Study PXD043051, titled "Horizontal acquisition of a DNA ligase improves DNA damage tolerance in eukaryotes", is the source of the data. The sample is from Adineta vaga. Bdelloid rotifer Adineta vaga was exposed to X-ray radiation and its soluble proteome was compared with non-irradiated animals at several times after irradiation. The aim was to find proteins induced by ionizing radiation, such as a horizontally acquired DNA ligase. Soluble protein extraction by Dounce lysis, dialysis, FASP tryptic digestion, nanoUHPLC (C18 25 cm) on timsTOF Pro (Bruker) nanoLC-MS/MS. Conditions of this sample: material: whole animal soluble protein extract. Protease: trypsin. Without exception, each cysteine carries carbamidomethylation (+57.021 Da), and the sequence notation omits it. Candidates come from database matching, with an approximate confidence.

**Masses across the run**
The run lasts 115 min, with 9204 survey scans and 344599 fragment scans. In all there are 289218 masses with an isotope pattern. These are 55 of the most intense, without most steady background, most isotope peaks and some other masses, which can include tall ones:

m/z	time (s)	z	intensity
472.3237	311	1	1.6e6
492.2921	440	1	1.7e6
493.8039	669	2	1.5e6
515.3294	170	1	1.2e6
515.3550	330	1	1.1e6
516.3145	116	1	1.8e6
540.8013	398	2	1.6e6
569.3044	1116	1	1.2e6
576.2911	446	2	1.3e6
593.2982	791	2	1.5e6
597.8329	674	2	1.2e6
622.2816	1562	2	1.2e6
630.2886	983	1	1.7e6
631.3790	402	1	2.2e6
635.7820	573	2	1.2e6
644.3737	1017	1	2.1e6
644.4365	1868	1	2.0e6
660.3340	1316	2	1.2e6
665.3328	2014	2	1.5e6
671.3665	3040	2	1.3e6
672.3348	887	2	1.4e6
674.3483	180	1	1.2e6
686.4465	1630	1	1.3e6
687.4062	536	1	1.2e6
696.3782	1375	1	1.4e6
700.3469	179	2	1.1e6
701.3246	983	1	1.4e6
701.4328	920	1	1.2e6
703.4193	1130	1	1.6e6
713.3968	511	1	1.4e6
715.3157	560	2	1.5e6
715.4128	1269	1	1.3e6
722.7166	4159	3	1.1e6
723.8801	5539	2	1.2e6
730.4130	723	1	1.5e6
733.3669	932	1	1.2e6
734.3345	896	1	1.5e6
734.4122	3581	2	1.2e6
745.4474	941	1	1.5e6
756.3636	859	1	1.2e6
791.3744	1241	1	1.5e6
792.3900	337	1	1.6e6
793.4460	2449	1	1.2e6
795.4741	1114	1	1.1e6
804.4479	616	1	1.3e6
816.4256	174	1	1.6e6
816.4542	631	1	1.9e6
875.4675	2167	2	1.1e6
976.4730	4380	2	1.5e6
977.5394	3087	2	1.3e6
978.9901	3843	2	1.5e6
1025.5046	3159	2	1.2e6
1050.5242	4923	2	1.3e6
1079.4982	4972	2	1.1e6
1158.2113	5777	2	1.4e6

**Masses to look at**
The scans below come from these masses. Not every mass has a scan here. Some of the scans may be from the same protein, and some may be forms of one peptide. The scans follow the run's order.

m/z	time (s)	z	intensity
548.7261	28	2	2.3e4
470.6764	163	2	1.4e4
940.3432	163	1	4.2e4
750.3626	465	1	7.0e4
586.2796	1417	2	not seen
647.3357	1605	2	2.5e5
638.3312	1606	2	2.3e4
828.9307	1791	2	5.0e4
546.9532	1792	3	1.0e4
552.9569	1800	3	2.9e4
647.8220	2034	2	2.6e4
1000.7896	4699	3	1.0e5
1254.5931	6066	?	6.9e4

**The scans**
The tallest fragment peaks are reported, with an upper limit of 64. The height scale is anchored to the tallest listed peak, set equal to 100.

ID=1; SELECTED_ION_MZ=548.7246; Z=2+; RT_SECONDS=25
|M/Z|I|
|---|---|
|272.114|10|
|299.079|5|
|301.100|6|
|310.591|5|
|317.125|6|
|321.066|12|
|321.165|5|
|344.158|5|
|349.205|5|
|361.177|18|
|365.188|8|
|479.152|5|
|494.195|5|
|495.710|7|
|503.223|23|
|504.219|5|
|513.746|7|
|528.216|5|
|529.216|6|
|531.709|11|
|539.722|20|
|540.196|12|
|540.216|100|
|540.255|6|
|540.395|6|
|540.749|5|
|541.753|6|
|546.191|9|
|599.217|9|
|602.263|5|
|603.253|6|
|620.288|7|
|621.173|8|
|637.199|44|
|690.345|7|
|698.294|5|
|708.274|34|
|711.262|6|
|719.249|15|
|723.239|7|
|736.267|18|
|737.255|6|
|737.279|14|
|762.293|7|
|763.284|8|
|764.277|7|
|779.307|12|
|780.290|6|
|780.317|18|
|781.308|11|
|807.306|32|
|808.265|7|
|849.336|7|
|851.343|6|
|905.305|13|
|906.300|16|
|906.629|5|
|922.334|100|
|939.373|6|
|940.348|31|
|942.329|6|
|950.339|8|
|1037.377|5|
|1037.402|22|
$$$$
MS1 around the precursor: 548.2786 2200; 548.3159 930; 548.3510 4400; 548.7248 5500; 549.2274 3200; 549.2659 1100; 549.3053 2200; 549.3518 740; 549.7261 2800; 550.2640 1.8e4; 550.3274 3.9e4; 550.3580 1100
Leading candidate: RCCCVADR
Estimated confidence: 99%
Source protein: Succinate dehydrogenase [ubiquinone] flavoprotein subunit, mitochondrial (EDS130_LOCUS12588, A0A814DMV3, Adineta ricciae)
Peak annotations:
* 540.216 = p-NH3^2
* 922.334 = b7
* 637.199 = b4
* 708.274 = a5
* 807.306 = b6
* 940.348 = y7
* 539.722 = p-H2O^2
* 361.177 = y3
* 736.267 = b5
* 780.317 = y6
* 719.249 = b5-NH3
* 905.305 = b7-NH3
* 779.307 = a6
* 763.284 = y6-NH3
* 762.293 = y6-H2O
* 620.288 = y5
* 603.253 = y5-NH3
* 344.158 = y3-NH3
* 310.591 = b4-NH3^2
* 602.263 = y5-H2O

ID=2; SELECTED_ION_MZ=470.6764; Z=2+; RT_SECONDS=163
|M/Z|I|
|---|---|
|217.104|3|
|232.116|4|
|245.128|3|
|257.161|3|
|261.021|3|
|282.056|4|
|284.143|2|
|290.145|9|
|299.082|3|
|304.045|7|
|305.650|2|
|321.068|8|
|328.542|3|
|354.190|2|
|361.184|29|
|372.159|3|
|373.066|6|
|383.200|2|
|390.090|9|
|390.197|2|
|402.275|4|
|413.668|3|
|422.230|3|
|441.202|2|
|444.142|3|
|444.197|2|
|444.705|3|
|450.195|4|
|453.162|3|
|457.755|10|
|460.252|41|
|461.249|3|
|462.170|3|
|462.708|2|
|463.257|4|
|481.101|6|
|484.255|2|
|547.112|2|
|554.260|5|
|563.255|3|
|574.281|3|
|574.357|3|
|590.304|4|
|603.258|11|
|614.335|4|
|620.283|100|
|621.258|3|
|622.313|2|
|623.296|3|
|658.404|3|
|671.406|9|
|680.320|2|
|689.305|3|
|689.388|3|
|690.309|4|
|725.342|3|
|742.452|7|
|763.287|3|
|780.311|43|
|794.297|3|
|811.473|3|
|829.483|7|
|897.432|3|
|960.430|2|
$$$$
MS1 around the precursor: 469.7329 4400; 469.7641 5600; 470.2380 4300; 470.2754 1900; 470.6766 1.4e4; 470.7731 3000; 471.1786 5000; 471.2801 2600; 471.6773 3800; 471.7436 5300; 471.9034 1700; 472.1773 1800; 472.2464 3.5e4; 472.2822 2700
Against scan 1, this peptide measures about 156.10 Da lighter. Recurring here: that scan's y3, y5 and y6. Moved by the same mass: scan 1's b4 to 481.101 (b3 here).
Leading candidate: CCCVADR
Estimated confidence: 98%
Source protein: Succinate dehydrogenase [ubiquinone] flavoprotein subunit, mitochondrial (EDS130_LOCUS12588, A0A814DMV3, Adineta ricciae)
Peak annotations:
* 620.283 = y5
* 780.311 = y6
* 460.252 = y4
* 361.184 = y3
* 603.258 = y5-NH3
* 290.145 = y2
* 321.068 = b2
* 481.101 = b3
* 763.287 = y6-NH3
* 462.170 = p-NH3^2

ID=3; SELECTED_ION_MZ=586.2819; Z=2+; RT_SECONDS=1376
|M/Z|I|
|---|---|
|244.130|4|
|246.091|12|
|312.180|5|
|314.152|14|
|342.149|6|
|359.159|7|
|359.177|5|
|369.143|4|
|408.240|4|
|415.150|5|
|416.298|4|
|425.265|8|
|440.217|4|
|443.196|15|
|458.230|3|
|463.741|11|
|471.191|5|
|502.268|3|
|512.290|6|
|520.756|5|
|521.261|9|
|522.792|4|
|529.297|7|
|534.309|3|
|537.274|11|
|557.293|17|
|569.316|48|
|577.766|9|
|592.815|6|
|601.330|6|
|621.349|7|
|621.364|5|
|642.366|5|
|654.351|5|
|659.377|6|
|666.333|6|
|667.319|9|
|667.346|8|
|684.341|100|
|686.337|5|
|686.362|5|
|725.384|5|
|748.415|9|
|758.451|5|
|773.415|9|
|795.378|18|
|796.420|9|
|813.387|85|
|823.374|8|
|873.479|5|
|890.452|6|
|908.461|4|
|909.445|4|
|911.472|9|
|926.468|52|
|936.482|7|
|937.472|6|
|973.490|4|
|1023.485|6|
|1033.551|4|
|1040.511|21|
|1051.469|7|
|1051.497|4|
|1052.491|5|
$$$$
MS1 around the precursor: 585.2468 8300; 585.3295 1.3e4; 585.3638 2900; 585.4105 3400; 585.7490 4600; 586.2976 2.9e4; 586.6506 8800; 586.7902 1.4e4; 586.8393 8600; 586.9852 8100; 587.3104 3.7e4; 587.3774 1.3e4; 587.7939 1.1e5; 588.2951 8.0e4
Leading candidate: MNLEDGSLHR
Estimated confidence: 99%
Source protein: Succinate dehydrogenase [ubiquinone] flavoprotein subunit, mitochondrial (EDS130_LOCUS12588, A0A814DMV3, Adineta ricciae)
Peak annotations:
* 684.341 = y6
* 813.387 = y7
* 926.468 = y8
* 569.316 = y5
* 1040.511 = y9
* 795.378 = y7-H2O
* 246.091 = b2
* 463.741 = y8^2
* 577.766 = p-NH3^2
* 667.319 = y6-NH3
* 425.265 = y3
* 512.290 = y4
* 342.149 = b3-NH3
* 666.333 = y6-H2O
* 1023.485 = y9-NH3
* 359.177 = b3
* 520.756 = y9^2
* 471.191 = b4-NH3
* 312.180 = y2
* 408.240 = y3-NH3
* 908.461 = y8-H2O
* 909.445 = y8-NH3

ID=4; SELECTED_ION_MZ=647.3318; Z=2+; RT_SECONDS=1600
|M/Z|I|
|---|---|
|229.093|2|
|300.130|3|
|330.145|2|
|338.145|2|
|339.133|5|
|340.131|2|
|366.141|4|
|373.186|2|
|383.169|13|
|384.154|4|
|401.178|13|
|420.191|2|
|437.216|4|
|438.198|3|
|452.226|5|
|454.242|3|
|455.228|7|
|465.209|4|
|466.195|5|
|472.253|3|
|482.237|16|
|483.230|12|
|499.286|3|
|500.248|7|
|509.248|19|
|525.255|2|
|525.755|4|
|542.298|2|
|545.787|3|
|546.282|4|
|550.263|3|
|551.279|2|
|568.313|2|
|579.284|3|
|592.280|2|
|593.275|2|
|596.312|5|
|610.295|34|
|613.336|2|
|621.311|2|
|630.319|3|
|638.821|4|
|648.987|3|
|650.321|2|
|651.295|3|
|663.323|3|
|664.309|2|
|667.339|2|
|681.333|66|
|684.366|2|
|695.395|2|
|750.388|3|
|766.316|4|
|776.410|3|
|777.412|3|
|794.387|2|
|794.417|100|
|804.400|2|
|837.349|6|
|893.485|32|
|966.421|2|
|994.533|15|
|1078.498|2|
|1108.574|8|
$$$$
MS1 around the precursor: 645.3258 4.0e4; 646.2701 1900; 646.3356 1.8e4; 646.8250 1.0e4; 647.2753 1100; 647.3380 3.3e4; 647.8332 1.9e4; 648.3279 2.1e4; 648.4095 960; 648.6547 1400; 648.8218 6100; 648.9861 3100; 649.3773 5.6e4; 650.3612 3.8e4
Leading candidate: ANNTVLATGGYGR
Estimated confidence: 99%
Source protein: Succinate dehydrogenase [ubiquinone] flavoprotein subunit, mitochondrial (EDS130_LOCUS12588, A0A814DMV3, Adineta ricciae)
Peak annotations:
* 794.417 = y8
* 681.333 = y7
* 610.295 = y6
* 893.485 = y9
* 509.248 = y5
* 482.237 = b5-H2O
* 994.533 = y10
* 383.169 = b4-H2O
* 401.178 = b4
* 1108.574 = y11
* 500.248 = b5
* 452.226 = y4
* 546.282 = y11-NH3^2
* 638.821 = p-NH3^2
* 384.154 = b4-NH3
* 663.323 = y7-H2O
* 776.410 = y8-H2O
* 545.787 = y11-H2O^2
* 472.253 = a5
* 300.130 = b3
* 613.336 = b6
* 684.366 = b7
* 664.309 = y7-NH3
* 373.186 = a4
* 229.093 = NN internal
* 592.280 = y6-H2O
* 667.339 = b7-NH3

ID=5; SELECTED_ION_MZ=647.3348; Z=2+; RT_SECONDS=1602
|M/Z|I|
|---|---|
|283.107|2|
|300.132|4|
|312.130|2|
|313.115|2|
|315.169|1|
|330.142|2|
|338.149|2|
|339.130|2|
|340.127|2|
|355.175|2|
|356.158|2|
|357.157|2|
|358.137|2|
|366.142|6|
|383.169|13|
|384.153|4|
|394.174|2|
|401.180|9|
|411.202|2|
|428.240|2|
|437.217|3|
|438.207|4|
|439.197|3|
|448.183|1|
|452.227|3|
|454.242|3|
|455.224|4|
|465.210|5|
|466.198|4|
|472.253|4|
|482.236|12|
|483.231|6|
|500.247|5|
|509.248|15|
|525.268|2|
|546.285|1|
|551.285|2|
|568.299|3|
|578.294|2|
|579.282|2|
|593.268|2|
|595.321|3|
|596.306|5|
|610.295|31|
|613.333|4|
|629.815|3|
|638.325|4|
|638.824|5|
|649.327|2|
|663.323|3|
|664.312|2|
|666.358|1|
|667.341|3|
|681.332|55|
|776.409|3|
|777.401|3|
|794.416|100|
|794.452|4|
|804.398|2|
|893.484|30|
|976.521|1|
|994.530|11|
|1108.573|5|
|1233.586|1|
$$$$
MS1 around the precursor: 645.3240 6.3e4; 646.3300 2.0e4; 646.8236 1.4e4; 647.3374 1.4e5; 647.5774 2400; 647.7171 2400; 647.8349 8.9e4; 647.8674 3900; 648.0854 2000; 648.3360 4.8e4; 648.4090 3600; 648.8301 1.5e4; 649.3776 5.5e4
The same precursor as scan 4 and at about the same time. The peaks in common include that scan's y4, y5, y6, y7, y8, y9, y10 and y11.
Leading candidate: ANNTVLATGGYGR
Estimated confidence: 99%
Source protein: Succinate dehydrogenase [ubiquinone] flavoprotein subunit, mitochondrial (EDS130_LOCUS12588, A0A814DMV3, Adineta ricciae)
Peak annotations:
* 794.416 = y8
* 681.332 = y7
* 610.295 = y6
* 893.484 = y9
* 509.248 = y5
* 383.169 = b4-H2O
* 482.236 = b5-H2O
* 994.530 = y10
* 401.180 = b4
* 1108.573 = y11
* 596.306 = b6-NH3
* 500.247 = b5
* 638.824 = p-NH3^2
* 613.333 = b6
* 300.132 = b3
* 384.153 = b4-NH3
* 472.253 = a5
* 638.325 = p-H2O^2
* 452.227 = y4
* 776.409 = y8-H2O
* 595.321 = b6-H2O
* 663.323 = y7-H2O
* 667.341 = b7-NH3
* 664.312 = y7-NH3
* 283.107 = b3-NH3
* 330.142 = NNT internal
* 593.268 = y6-NH3
* 312.130 = NNT-H2O internal
* 976.521 = y10-H2O
* 666.358 = b7-H2O
* 546.285 = y11-NH3^2
* 315.169 = NTV internal

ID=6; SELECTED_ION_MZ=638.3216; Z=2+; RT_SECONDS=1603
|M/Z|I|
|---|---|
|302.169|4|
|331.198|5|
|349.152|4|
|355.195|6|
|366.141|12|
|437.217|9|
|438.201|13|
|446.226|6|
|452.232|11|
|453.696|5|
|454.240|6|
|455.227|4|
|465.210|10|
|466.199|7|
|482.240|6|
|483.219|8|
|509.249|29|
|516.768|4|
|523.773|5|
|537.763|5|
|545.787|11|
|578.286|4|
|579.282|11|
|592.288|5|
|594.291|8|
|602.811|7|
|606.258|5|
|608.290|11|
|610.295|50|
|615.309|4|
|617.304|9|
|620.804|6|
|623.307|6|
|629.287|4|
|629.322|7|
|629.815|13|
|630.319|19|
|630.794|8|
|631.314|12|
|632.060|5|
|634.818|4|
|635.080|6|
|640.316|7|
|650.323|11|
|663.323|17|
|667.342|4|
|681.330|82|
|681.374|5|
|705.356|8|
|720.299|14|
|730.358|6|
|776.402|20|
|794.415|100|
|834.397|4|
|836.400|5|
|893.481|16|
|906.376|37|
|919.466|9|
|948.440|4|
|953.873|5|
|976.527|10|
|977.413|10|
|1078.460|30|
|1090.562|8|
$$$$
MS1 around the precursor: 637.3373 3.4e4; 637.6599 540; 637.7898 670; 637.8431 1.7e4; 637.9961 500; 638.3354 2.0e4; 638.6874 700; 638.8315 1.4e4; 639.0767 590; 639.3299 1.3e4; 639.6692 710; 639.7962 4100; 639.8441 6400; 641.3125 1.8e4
Compared with scan 4, the neutral mass is about 18.02 Da lighter. The peaks in common include that scan's y4, y5, y6, y7, y8 and y9. Moved by the same mass: that scan's b5 to 482.240, y10 to 976.527, y11 to 1090.562.
Leading candidate: ANNT[Dehydrated]VLATGGYGR
Estimated confidence: 90%
Source protein: Succinate dehydrogenase [ubiquinone] flavoprotein subunit, mitochondrial (EDS130_LOCUS12588, A0A814DMV3, Adineta ricciae)
Peak annotations:
* 794.415 = y8
* 681.330 = y7
* 610.295 = y6
* 509.249 = y5
* 776.402 = y8-H2O
* 630.319 = p-NH3^2+i
* 663.323 = y7-H2O
* 893.481 = y9
* 629.815 = p-NH3^2
* 366.141 = b4-NH3
* 545.787 = y11^2
* 452.232 = y4
* 976.527 = y10
* 465.210 = b5-NH3
* 594.291 = y12-NH3^2
* 1090.562 = y11
* 602.811 = y12^2
* 629.322 = p-H2O^2
* 454.240 = a5
* 482.240 = b5
* 592.288 = y6-H2O
* 578.286 = b6-NH3

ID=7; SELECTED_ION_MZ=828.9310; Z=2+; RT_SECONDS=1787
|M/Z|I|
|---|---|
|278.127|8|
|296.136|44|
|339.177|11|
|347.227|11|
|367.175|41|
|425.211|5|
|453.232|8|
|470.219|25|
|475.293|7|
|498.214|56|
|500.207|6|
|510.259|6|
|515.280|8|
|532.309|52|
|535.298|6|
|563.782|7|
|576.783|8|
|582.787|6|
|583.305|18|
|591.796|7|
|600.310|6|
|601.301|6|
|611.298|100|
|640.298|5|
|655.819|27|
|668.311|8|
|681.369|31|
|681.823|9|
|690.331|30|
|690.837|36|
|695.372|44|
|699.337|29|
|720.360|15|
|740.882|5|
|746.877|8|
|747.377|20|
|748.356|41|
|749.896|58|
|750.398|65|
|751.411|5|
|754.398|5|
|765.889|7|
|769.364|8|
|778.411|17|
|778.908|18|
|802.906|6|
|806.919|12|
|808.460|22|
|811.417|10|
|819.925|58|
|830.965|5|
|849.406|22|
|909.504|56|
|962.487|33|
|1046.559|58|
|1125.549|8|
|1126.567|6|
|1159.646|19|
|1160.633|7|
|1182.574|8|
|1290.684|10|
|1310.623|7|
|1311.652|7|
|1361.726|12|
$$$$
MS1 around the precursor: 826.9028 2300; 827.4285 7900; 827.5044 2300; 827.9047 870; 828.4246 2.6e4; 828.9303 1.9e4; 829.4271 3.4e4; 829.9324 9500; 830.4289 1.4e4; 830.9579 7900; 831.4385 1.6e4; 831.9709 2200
Leading candidate: TGHAMLHTLYGQSLK
Estimated confidence: 99%
Source protein: Succinate dehydrogenase [ubiquinone] flavoprotein subunit, mitochondrial (EDS130_LOCUS12588, A0A814DMV3, Adineta ricciae)
Peak annotations:
* 611.298 = b6
* 750.398 = y13^2+i
* 749.896 = y13^2
* 1046.559 = y9
* 819.925 = p-H2O^2
* 498.214 = b5
* 909.504 = y8
* 532.309 = y5
* 695.372 = y6
* 296.136 = b3
* 748.356 = b7
* 367.175 = b4
* 690.837 = b13-H2O^2+i
* 962.487 = b9
* 681.369 = y12^2
* 690.331 = b13-H2O^2
* 699.337 = b13^2
* 655.819 = b12^2
* 470.219 = a5
* 808.460 = y7
* 849.406 = b8
* 1159.646 = y10
* 778.908 = y14^2+i
* 583.305 = a6
* 778.411 = y14^2
* 720.360 = a7
* 1361.726 = y12
* 347.227 = y3
* 339.177 = a4
* 1290.684 = y11
* 515.280 = y5-NH3
* 746.877 = b14-H2O^2
* 1125.549 = b10
* 453.232 = HAML internal
* 278.127 = b3-H2O
* 1182.574 = b11
* 591.796 = b11^2
* 1310.623 = b12
* 475.293 = y4
* 582.787 = b11-H2O^2
* 425.211 = b8^2
* 740.882 = y13-H2O^2

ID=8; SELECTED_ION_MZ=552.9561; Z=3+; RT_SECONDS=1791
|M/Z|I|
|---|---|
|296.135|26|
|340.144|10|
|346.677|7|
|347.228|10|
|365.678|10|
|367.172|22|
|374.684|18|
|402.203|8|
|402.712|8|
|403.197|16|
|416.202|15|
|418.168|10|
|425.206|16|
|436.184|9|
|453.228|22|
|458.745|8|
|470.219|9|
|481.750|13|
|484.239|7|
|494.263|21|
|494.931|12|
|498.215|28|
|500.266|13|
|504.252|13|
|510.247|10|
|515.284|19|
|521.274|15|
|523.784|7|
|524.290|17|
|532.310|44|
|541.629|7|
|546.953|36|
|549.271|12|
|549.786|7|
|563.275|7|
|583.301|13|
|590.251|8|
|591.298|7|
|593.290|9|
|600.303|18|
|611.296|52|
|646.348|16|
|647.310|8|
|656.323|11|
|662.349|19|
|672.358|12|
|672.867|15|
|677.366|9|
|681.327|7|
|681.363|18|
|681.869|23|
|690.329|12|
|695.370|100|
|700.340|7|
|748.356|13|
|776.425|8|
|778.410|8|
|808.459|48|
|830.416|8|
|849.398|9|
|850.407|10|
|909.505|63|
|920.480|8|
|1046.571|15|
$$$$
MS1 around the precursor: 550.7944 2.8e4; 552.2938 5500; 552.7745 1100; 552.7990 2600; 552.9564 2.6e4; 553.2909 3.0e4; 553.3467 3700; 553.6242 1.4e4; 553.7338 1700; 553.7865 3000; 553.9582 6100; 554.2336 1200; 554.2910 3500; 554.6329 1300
The same neutral mass as scan 7, at another charge and at about the same time. The peaks in common include scan 7's y3, y5, y6, y7, y8, y9, y12^2 and y14^2.
Leading candidate: TGHAMLHTLYGQSLK
Estimated confidence: 99%
Source protein: Succinate dehydrogenase [ubiquinone] flavoprotein subunit, mitochondrial (EDS130_LOCUS12588, A0A814DMV3, Adineta ricciae)
Peak annotations:
* 695.370 = y6
* 909.505 = y8
* 611.296 = b6
* 808.459 = y7
* 532.310 = y5
* 546.953 = p-H2O^3
* 498.215 = b5
* 296.135 = b3
* 681.869 = y12^2+i
* 453.228 = HAML internal
* 367.172 = b4
* 515.284 = y5-NH3
* 374.684 = b7^2
* 681.363 = y12^2
* 425.206 = b8^2
* 416.202 = b8-H2O^2
* 1046.571 = y9
* 583.301 = a6
* 481.750 = b9^2
* 748.356 = b7
* 500.266 = y13^3
* 672.358 = y12-H2O^2
* 690.329 = b13-H2O^2
* 347.228 = y3
* 365.678 = b7-H2O^2
* 340.144 = HAM internal
* 850.407 = b8+i
* 677.366 = y6-H2O
* 593.290 = b6-H2O
* 436.184 = YGQS internal
* 849.398 = b8
* 470.219 = a5
* 778.410 = y14^2
* 647.310 = b12-NH3^2
* 523.784 = y9^2
* 563.275 = b10^2

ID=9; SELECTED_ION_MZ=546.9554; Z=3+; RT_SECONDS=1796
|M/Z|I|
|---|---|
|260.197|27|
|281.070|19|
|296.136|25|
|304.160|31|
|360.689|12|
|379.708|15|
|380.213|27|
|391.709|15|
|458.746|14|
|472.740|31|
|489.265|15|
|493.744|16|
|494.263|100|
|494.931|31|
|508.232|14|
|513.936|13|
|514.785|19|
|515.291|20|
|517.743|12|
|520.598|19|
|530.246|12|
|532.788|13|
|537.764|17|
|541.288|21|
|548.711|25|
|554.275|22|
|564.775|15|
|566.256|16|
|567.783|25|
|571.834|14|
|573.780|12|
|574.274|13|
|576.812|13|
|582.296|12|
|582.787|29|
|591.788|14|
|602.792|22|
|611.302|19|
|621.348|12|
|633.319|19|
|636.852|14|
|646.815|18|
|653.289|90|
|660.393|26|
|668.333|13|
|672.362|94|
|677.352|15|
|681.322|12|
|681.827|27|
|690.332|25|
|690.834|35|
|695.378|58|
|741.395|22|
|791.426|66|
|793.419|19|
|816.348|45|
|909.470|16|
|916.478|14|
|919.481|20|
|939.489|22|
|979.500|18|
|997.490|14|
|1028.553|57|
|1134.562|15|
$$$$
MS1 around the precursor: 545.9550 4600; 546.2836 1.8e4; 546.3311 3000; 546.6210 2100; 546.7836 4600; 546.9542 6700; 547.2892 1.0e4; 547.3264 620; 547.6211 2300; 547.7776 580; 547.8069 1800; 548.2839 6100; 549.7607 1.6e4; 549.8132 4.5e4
Relative to scan 8, the neutral mass is about 18.00 Da lighter. The peaks in common include scan 8's b3, b6 and y6. Moved by the same mass, divided by the ion's charge: scan 8's b9^2 to 472.740, b10^2 to 554.275, y9 to 1028.553, y9^2 to 514.785, y12^2 to 672.362.
Leading candidate: TGHAMLHT[Dehydrated]LYGQSLK
Estimated confidence: 85%
Source protein: Succinate dehydrogenase [ubiquinone] flavoprotein subunit, mitochondrial (EDS130_LOCUS12588, A0A814DMV3, Adineta ricciae)
Peak annotations:
* 494.263 = y13^3
* 672.362 = y12^2
* 791.426 = y7-NH3
* 695.378 = y6
* 1028.553 = y9
* 690.834 = b13^2+i
* 472.740 = b9^2
* 582.787 = b11^2
* 681.827 = b13-NH3^2
* 260.197 = y2
* 296.136 = b3
* 690.332 = b13^2
* 554.275 = b10^2
* 515.291 = y5-NH3
* 514.785 = y9^2
* 611.302 = b6
* 646.815 = b12^2
* 636.852 = y11^2
* 573.780 = b11-H2O^2
* 681.322 = b13-H2O^2

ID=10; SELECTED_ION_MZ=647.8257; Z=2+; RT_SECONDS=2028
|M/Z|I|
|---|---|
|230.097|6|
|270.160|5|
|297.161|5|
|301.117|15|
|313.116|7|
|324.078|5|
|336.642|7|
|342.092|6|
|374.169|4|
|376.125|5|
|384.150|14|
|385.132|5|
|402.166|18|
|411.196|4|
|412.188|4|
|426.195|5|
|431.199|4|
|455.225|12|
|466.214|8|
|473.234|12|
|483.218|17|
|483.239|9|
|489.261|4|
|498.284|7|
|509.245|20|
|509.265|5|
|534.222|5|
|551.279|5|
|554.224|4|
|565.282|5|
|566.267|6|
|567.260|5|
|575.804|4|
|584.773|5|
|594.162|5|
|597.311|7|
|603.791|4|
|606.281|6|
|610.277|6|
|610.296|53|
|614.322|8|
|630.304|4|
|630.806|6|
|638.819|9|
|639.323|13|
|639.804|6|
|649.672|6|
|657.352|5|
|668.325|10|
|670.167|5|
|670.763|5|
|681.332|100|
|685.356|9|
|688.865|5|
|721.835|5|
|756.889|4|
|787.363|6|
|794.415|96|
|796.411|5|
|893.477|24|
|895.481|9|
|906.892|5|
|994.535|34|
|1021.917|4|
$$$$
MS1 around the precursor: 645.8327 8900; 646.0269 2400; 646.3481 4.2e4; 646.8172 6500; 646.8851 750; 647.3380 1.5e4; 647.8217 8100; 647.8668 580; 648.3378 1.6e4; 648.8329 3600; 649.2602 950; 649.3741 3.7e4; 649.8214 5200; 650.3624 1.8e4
Compared with scan 5, the neutral mass is about 0.98 Da heavier. Shared peaks include scan 5's y5, y6, y7, y8, y9 and y10. Moved by the same mass: scan 5's b3 to 301.117, b4 to 402.166, b6 to 614.322.
Leading candidate: AN[Deamidated]NTVLATGGYGR
Estimated confidence: 65%
Lower-ranked matches: ANN[Deamidated]TVLATGGYGR (30%)
The fragments leave the site open.
Source protein: Succinate dehydrogenase [ubiquinone] flavoprotein subunit, mitochondrial (EDS130_LOCUS12588, A0A814DMV3, Adineta ricciae)
Peak annotations for the first candidate:
* 681.332 = y7
* 794.415 = y8
* 610.296 = y6
* 994.535 = y10
* 893.477 = y9
* 509.245 = y5
* 402.166 = b4
* 483.218 = b5-H2O
* 301.117 = b3
* 384.150 = b4-H2O
* 639.323 = p-H2O^2+i
* 668.325 = b7-NH3
* 638.819 = p-H2O^2
* 685.356 = b7
* 614.322 = b6
* 385.132 = b4-NH3
* 603.791 = y12-NH3^2
* 374.169 = a4
* 489.261 = y10-NH3^2

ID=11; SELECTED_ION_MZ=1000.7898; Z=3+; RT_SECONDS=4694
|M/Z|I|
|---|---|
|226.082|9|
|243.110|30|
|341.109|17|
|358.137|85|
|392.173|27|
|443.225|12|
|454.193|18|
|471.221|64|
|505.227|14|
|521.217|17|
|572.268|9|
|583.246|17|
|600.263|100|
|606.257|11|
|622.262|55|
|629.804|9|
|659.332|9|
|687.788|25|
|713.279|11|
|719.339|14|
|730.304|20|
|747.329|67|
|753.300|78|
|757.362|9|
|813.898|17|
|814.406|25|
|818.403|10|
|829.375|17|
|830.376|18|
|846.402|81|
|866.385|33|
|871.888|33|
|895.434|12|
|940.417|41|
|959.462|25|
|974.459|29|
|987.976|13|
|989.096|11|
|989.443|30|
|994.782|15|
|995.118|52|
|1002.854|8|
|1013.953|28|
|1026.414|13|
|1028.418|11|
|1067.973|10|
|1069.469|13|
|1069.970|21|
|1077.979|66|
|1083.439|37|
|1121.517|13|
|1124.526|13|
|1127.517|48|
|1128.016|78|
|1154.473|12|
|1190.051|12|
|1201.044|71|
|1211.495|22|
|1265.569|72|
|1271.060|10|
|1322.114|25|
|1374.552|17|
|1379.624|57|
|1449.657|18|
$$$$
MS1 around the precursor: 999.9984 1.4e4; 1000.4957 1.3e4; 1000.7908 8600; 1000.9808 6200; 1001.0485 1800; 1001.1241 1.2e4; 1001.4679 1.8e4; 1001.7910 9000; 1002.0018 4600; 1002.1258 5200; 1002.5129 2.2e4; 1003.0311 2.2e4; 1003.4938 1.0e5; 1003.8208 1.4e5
Leading candidate: NQDLEFVQFHPTGIYGAGCLMTEGCR
Estimated confidence: 99%
Source protein: Succinate dehydrogenase [ubiquinone] flavoprotein subunit, mitochondrial (EDS130_LOCUS12588, A0A814DMV3, Adineta ricciae)
Peak annotations:
* 600.263 = b5
* 358.137 = b3
* 846.402 = b7
* 753.300 = y6
* 1128.016 = y20^2+i
* 1265.569 = y22^2
* 1201.044 = y21^2
* 747.329 = b6
* 1077.979 = y19^2
* 471.221 = b4
* 1379.624 = y24^2
* 622.262 = y5
* 995.118 = p-NH3^3
* 1127.517 = y20^2
* 940.417 = y17^2
* 1083.439 = y9
* 866.385 = y7
* 871.888 = y16^2
* 243.110 = b2
* 974.459 = b8
* 1013.953 = y18^2
* 392.173 = y3
* 959.462 = b17^2
* 687.788 = y12^2
* 1322.114 = y23^2
* 814.406 = b14^2+i
* 1211.495 = y11
* 1069.970 = y19-NH3^2+i
* 730.304 = b6-NH3
* 830.376 = b7-NH3+i
* 454.193 = b4-NH3
* 813.898 = b14^2
* 829.375 = b7-NH3
* 583.246 = b5-NH3
* 521.217 = y4
* 341.109 = b3-NH3
* 1374.552 = y12
* 994.782 = p-H2O^3
* 505.227 = DLEF internal
* 719.339 = a6
* 1026.414 = y8
* 987.976 = b18^2
* 1121.517 = b9
* 1069.469 = y19-NH3^2
* 1124.526 = b20^2
* 895.434 = b15^2
* 1190.051 = b21^2
* 443.225 = a4
* 1154.473 = y10
* 606.257 = y11^2
* 818.403 = a7
* 1067.973 = b19^2
* 226.082 = b2-NH3
* 757.362 = b13^2
* 572.268 = a5
* 629.804 = b10^2

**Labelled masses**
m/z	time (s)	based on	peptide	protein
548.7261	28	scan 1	RCCCVADR	Succinate dehydrogenase [ubiquinone] flavoprotein subunit, mitochondrial (A0A814DMV3)
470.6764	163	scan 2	CCCVADR	Succinate dehydrogenase [ubiquinone] flavoprotein subunit, mitochondrial (A0A814DMV3)
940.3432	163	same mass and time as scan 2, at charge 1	CCCVADR	Succinate dehydrogenase [ubiquinone] flavoprotein subunit, mitochondrial (A0A814DMV3)
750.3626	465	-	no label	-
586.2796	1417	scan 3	MNLEDGSLHR	Succinate dehydrogenase [ubiquinone] flavoprotein subunit, mitochondrial (A0A814DMV3)
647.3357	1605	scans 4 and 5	ANNTVLATGGYGR	Succinate dehydrogenase [ubiquinone] flavoprotein subunit, mitochondrial (A0A814DMV3)
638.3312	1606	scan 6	ANNT[Dehydrated]VLATGGYGR	Succinate dehydrogenase [ubiquinone] flavoprotein subunit, mitochondrial (A0A814DMV3)
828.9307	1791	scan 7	TGHAMLHTLYGQSLK	Succinate dehydrogenase [ubiquinone] flavoprotein subunit, mitochondrial (A0A814DMV3)
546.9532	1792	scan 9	TGHAMLHT[Dehydrated]LYGQSLK	Succinate dehydrogenase [ubiquinone] flavoprotein subunit, mitochondrial (A0A814DMV3)
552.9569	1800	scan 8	TGHAMLHTLYGQSLK	Succinate dehydrogenase [ubiquinone] flavoprotein subunit, mitochondrial (A0A814DMV3)
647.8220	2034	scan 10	AN[Deamidated]NTVLATGGYGR (site uncertain)	Succinate dehydrogenase [ubiquinone] flavoprotein subunit, mitochondrial (A0A814DMV3)
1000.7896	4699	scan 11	NQDLEFVQFHPTGIYGAGCLMTEGCR	Succinate dehydrogenase [ubiquinone] flavoprotein subunit, mitochondrial (A0A814DMV3)
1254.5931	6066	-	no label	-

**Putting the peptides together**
- Scans 1, 2, 3, 4, 5, 6, 7, 8, 9, 10 and 11: 6 peptides of Succinate dehydrogenase [ubiquinone] flavoprotein subunit, mitochondrial (EDS130_LOCUS12588, A0A814DMV3, Adineta ricciae). These scans cover residues 185-207, 236-245, 248-260 and 286-311 of its 667 residues.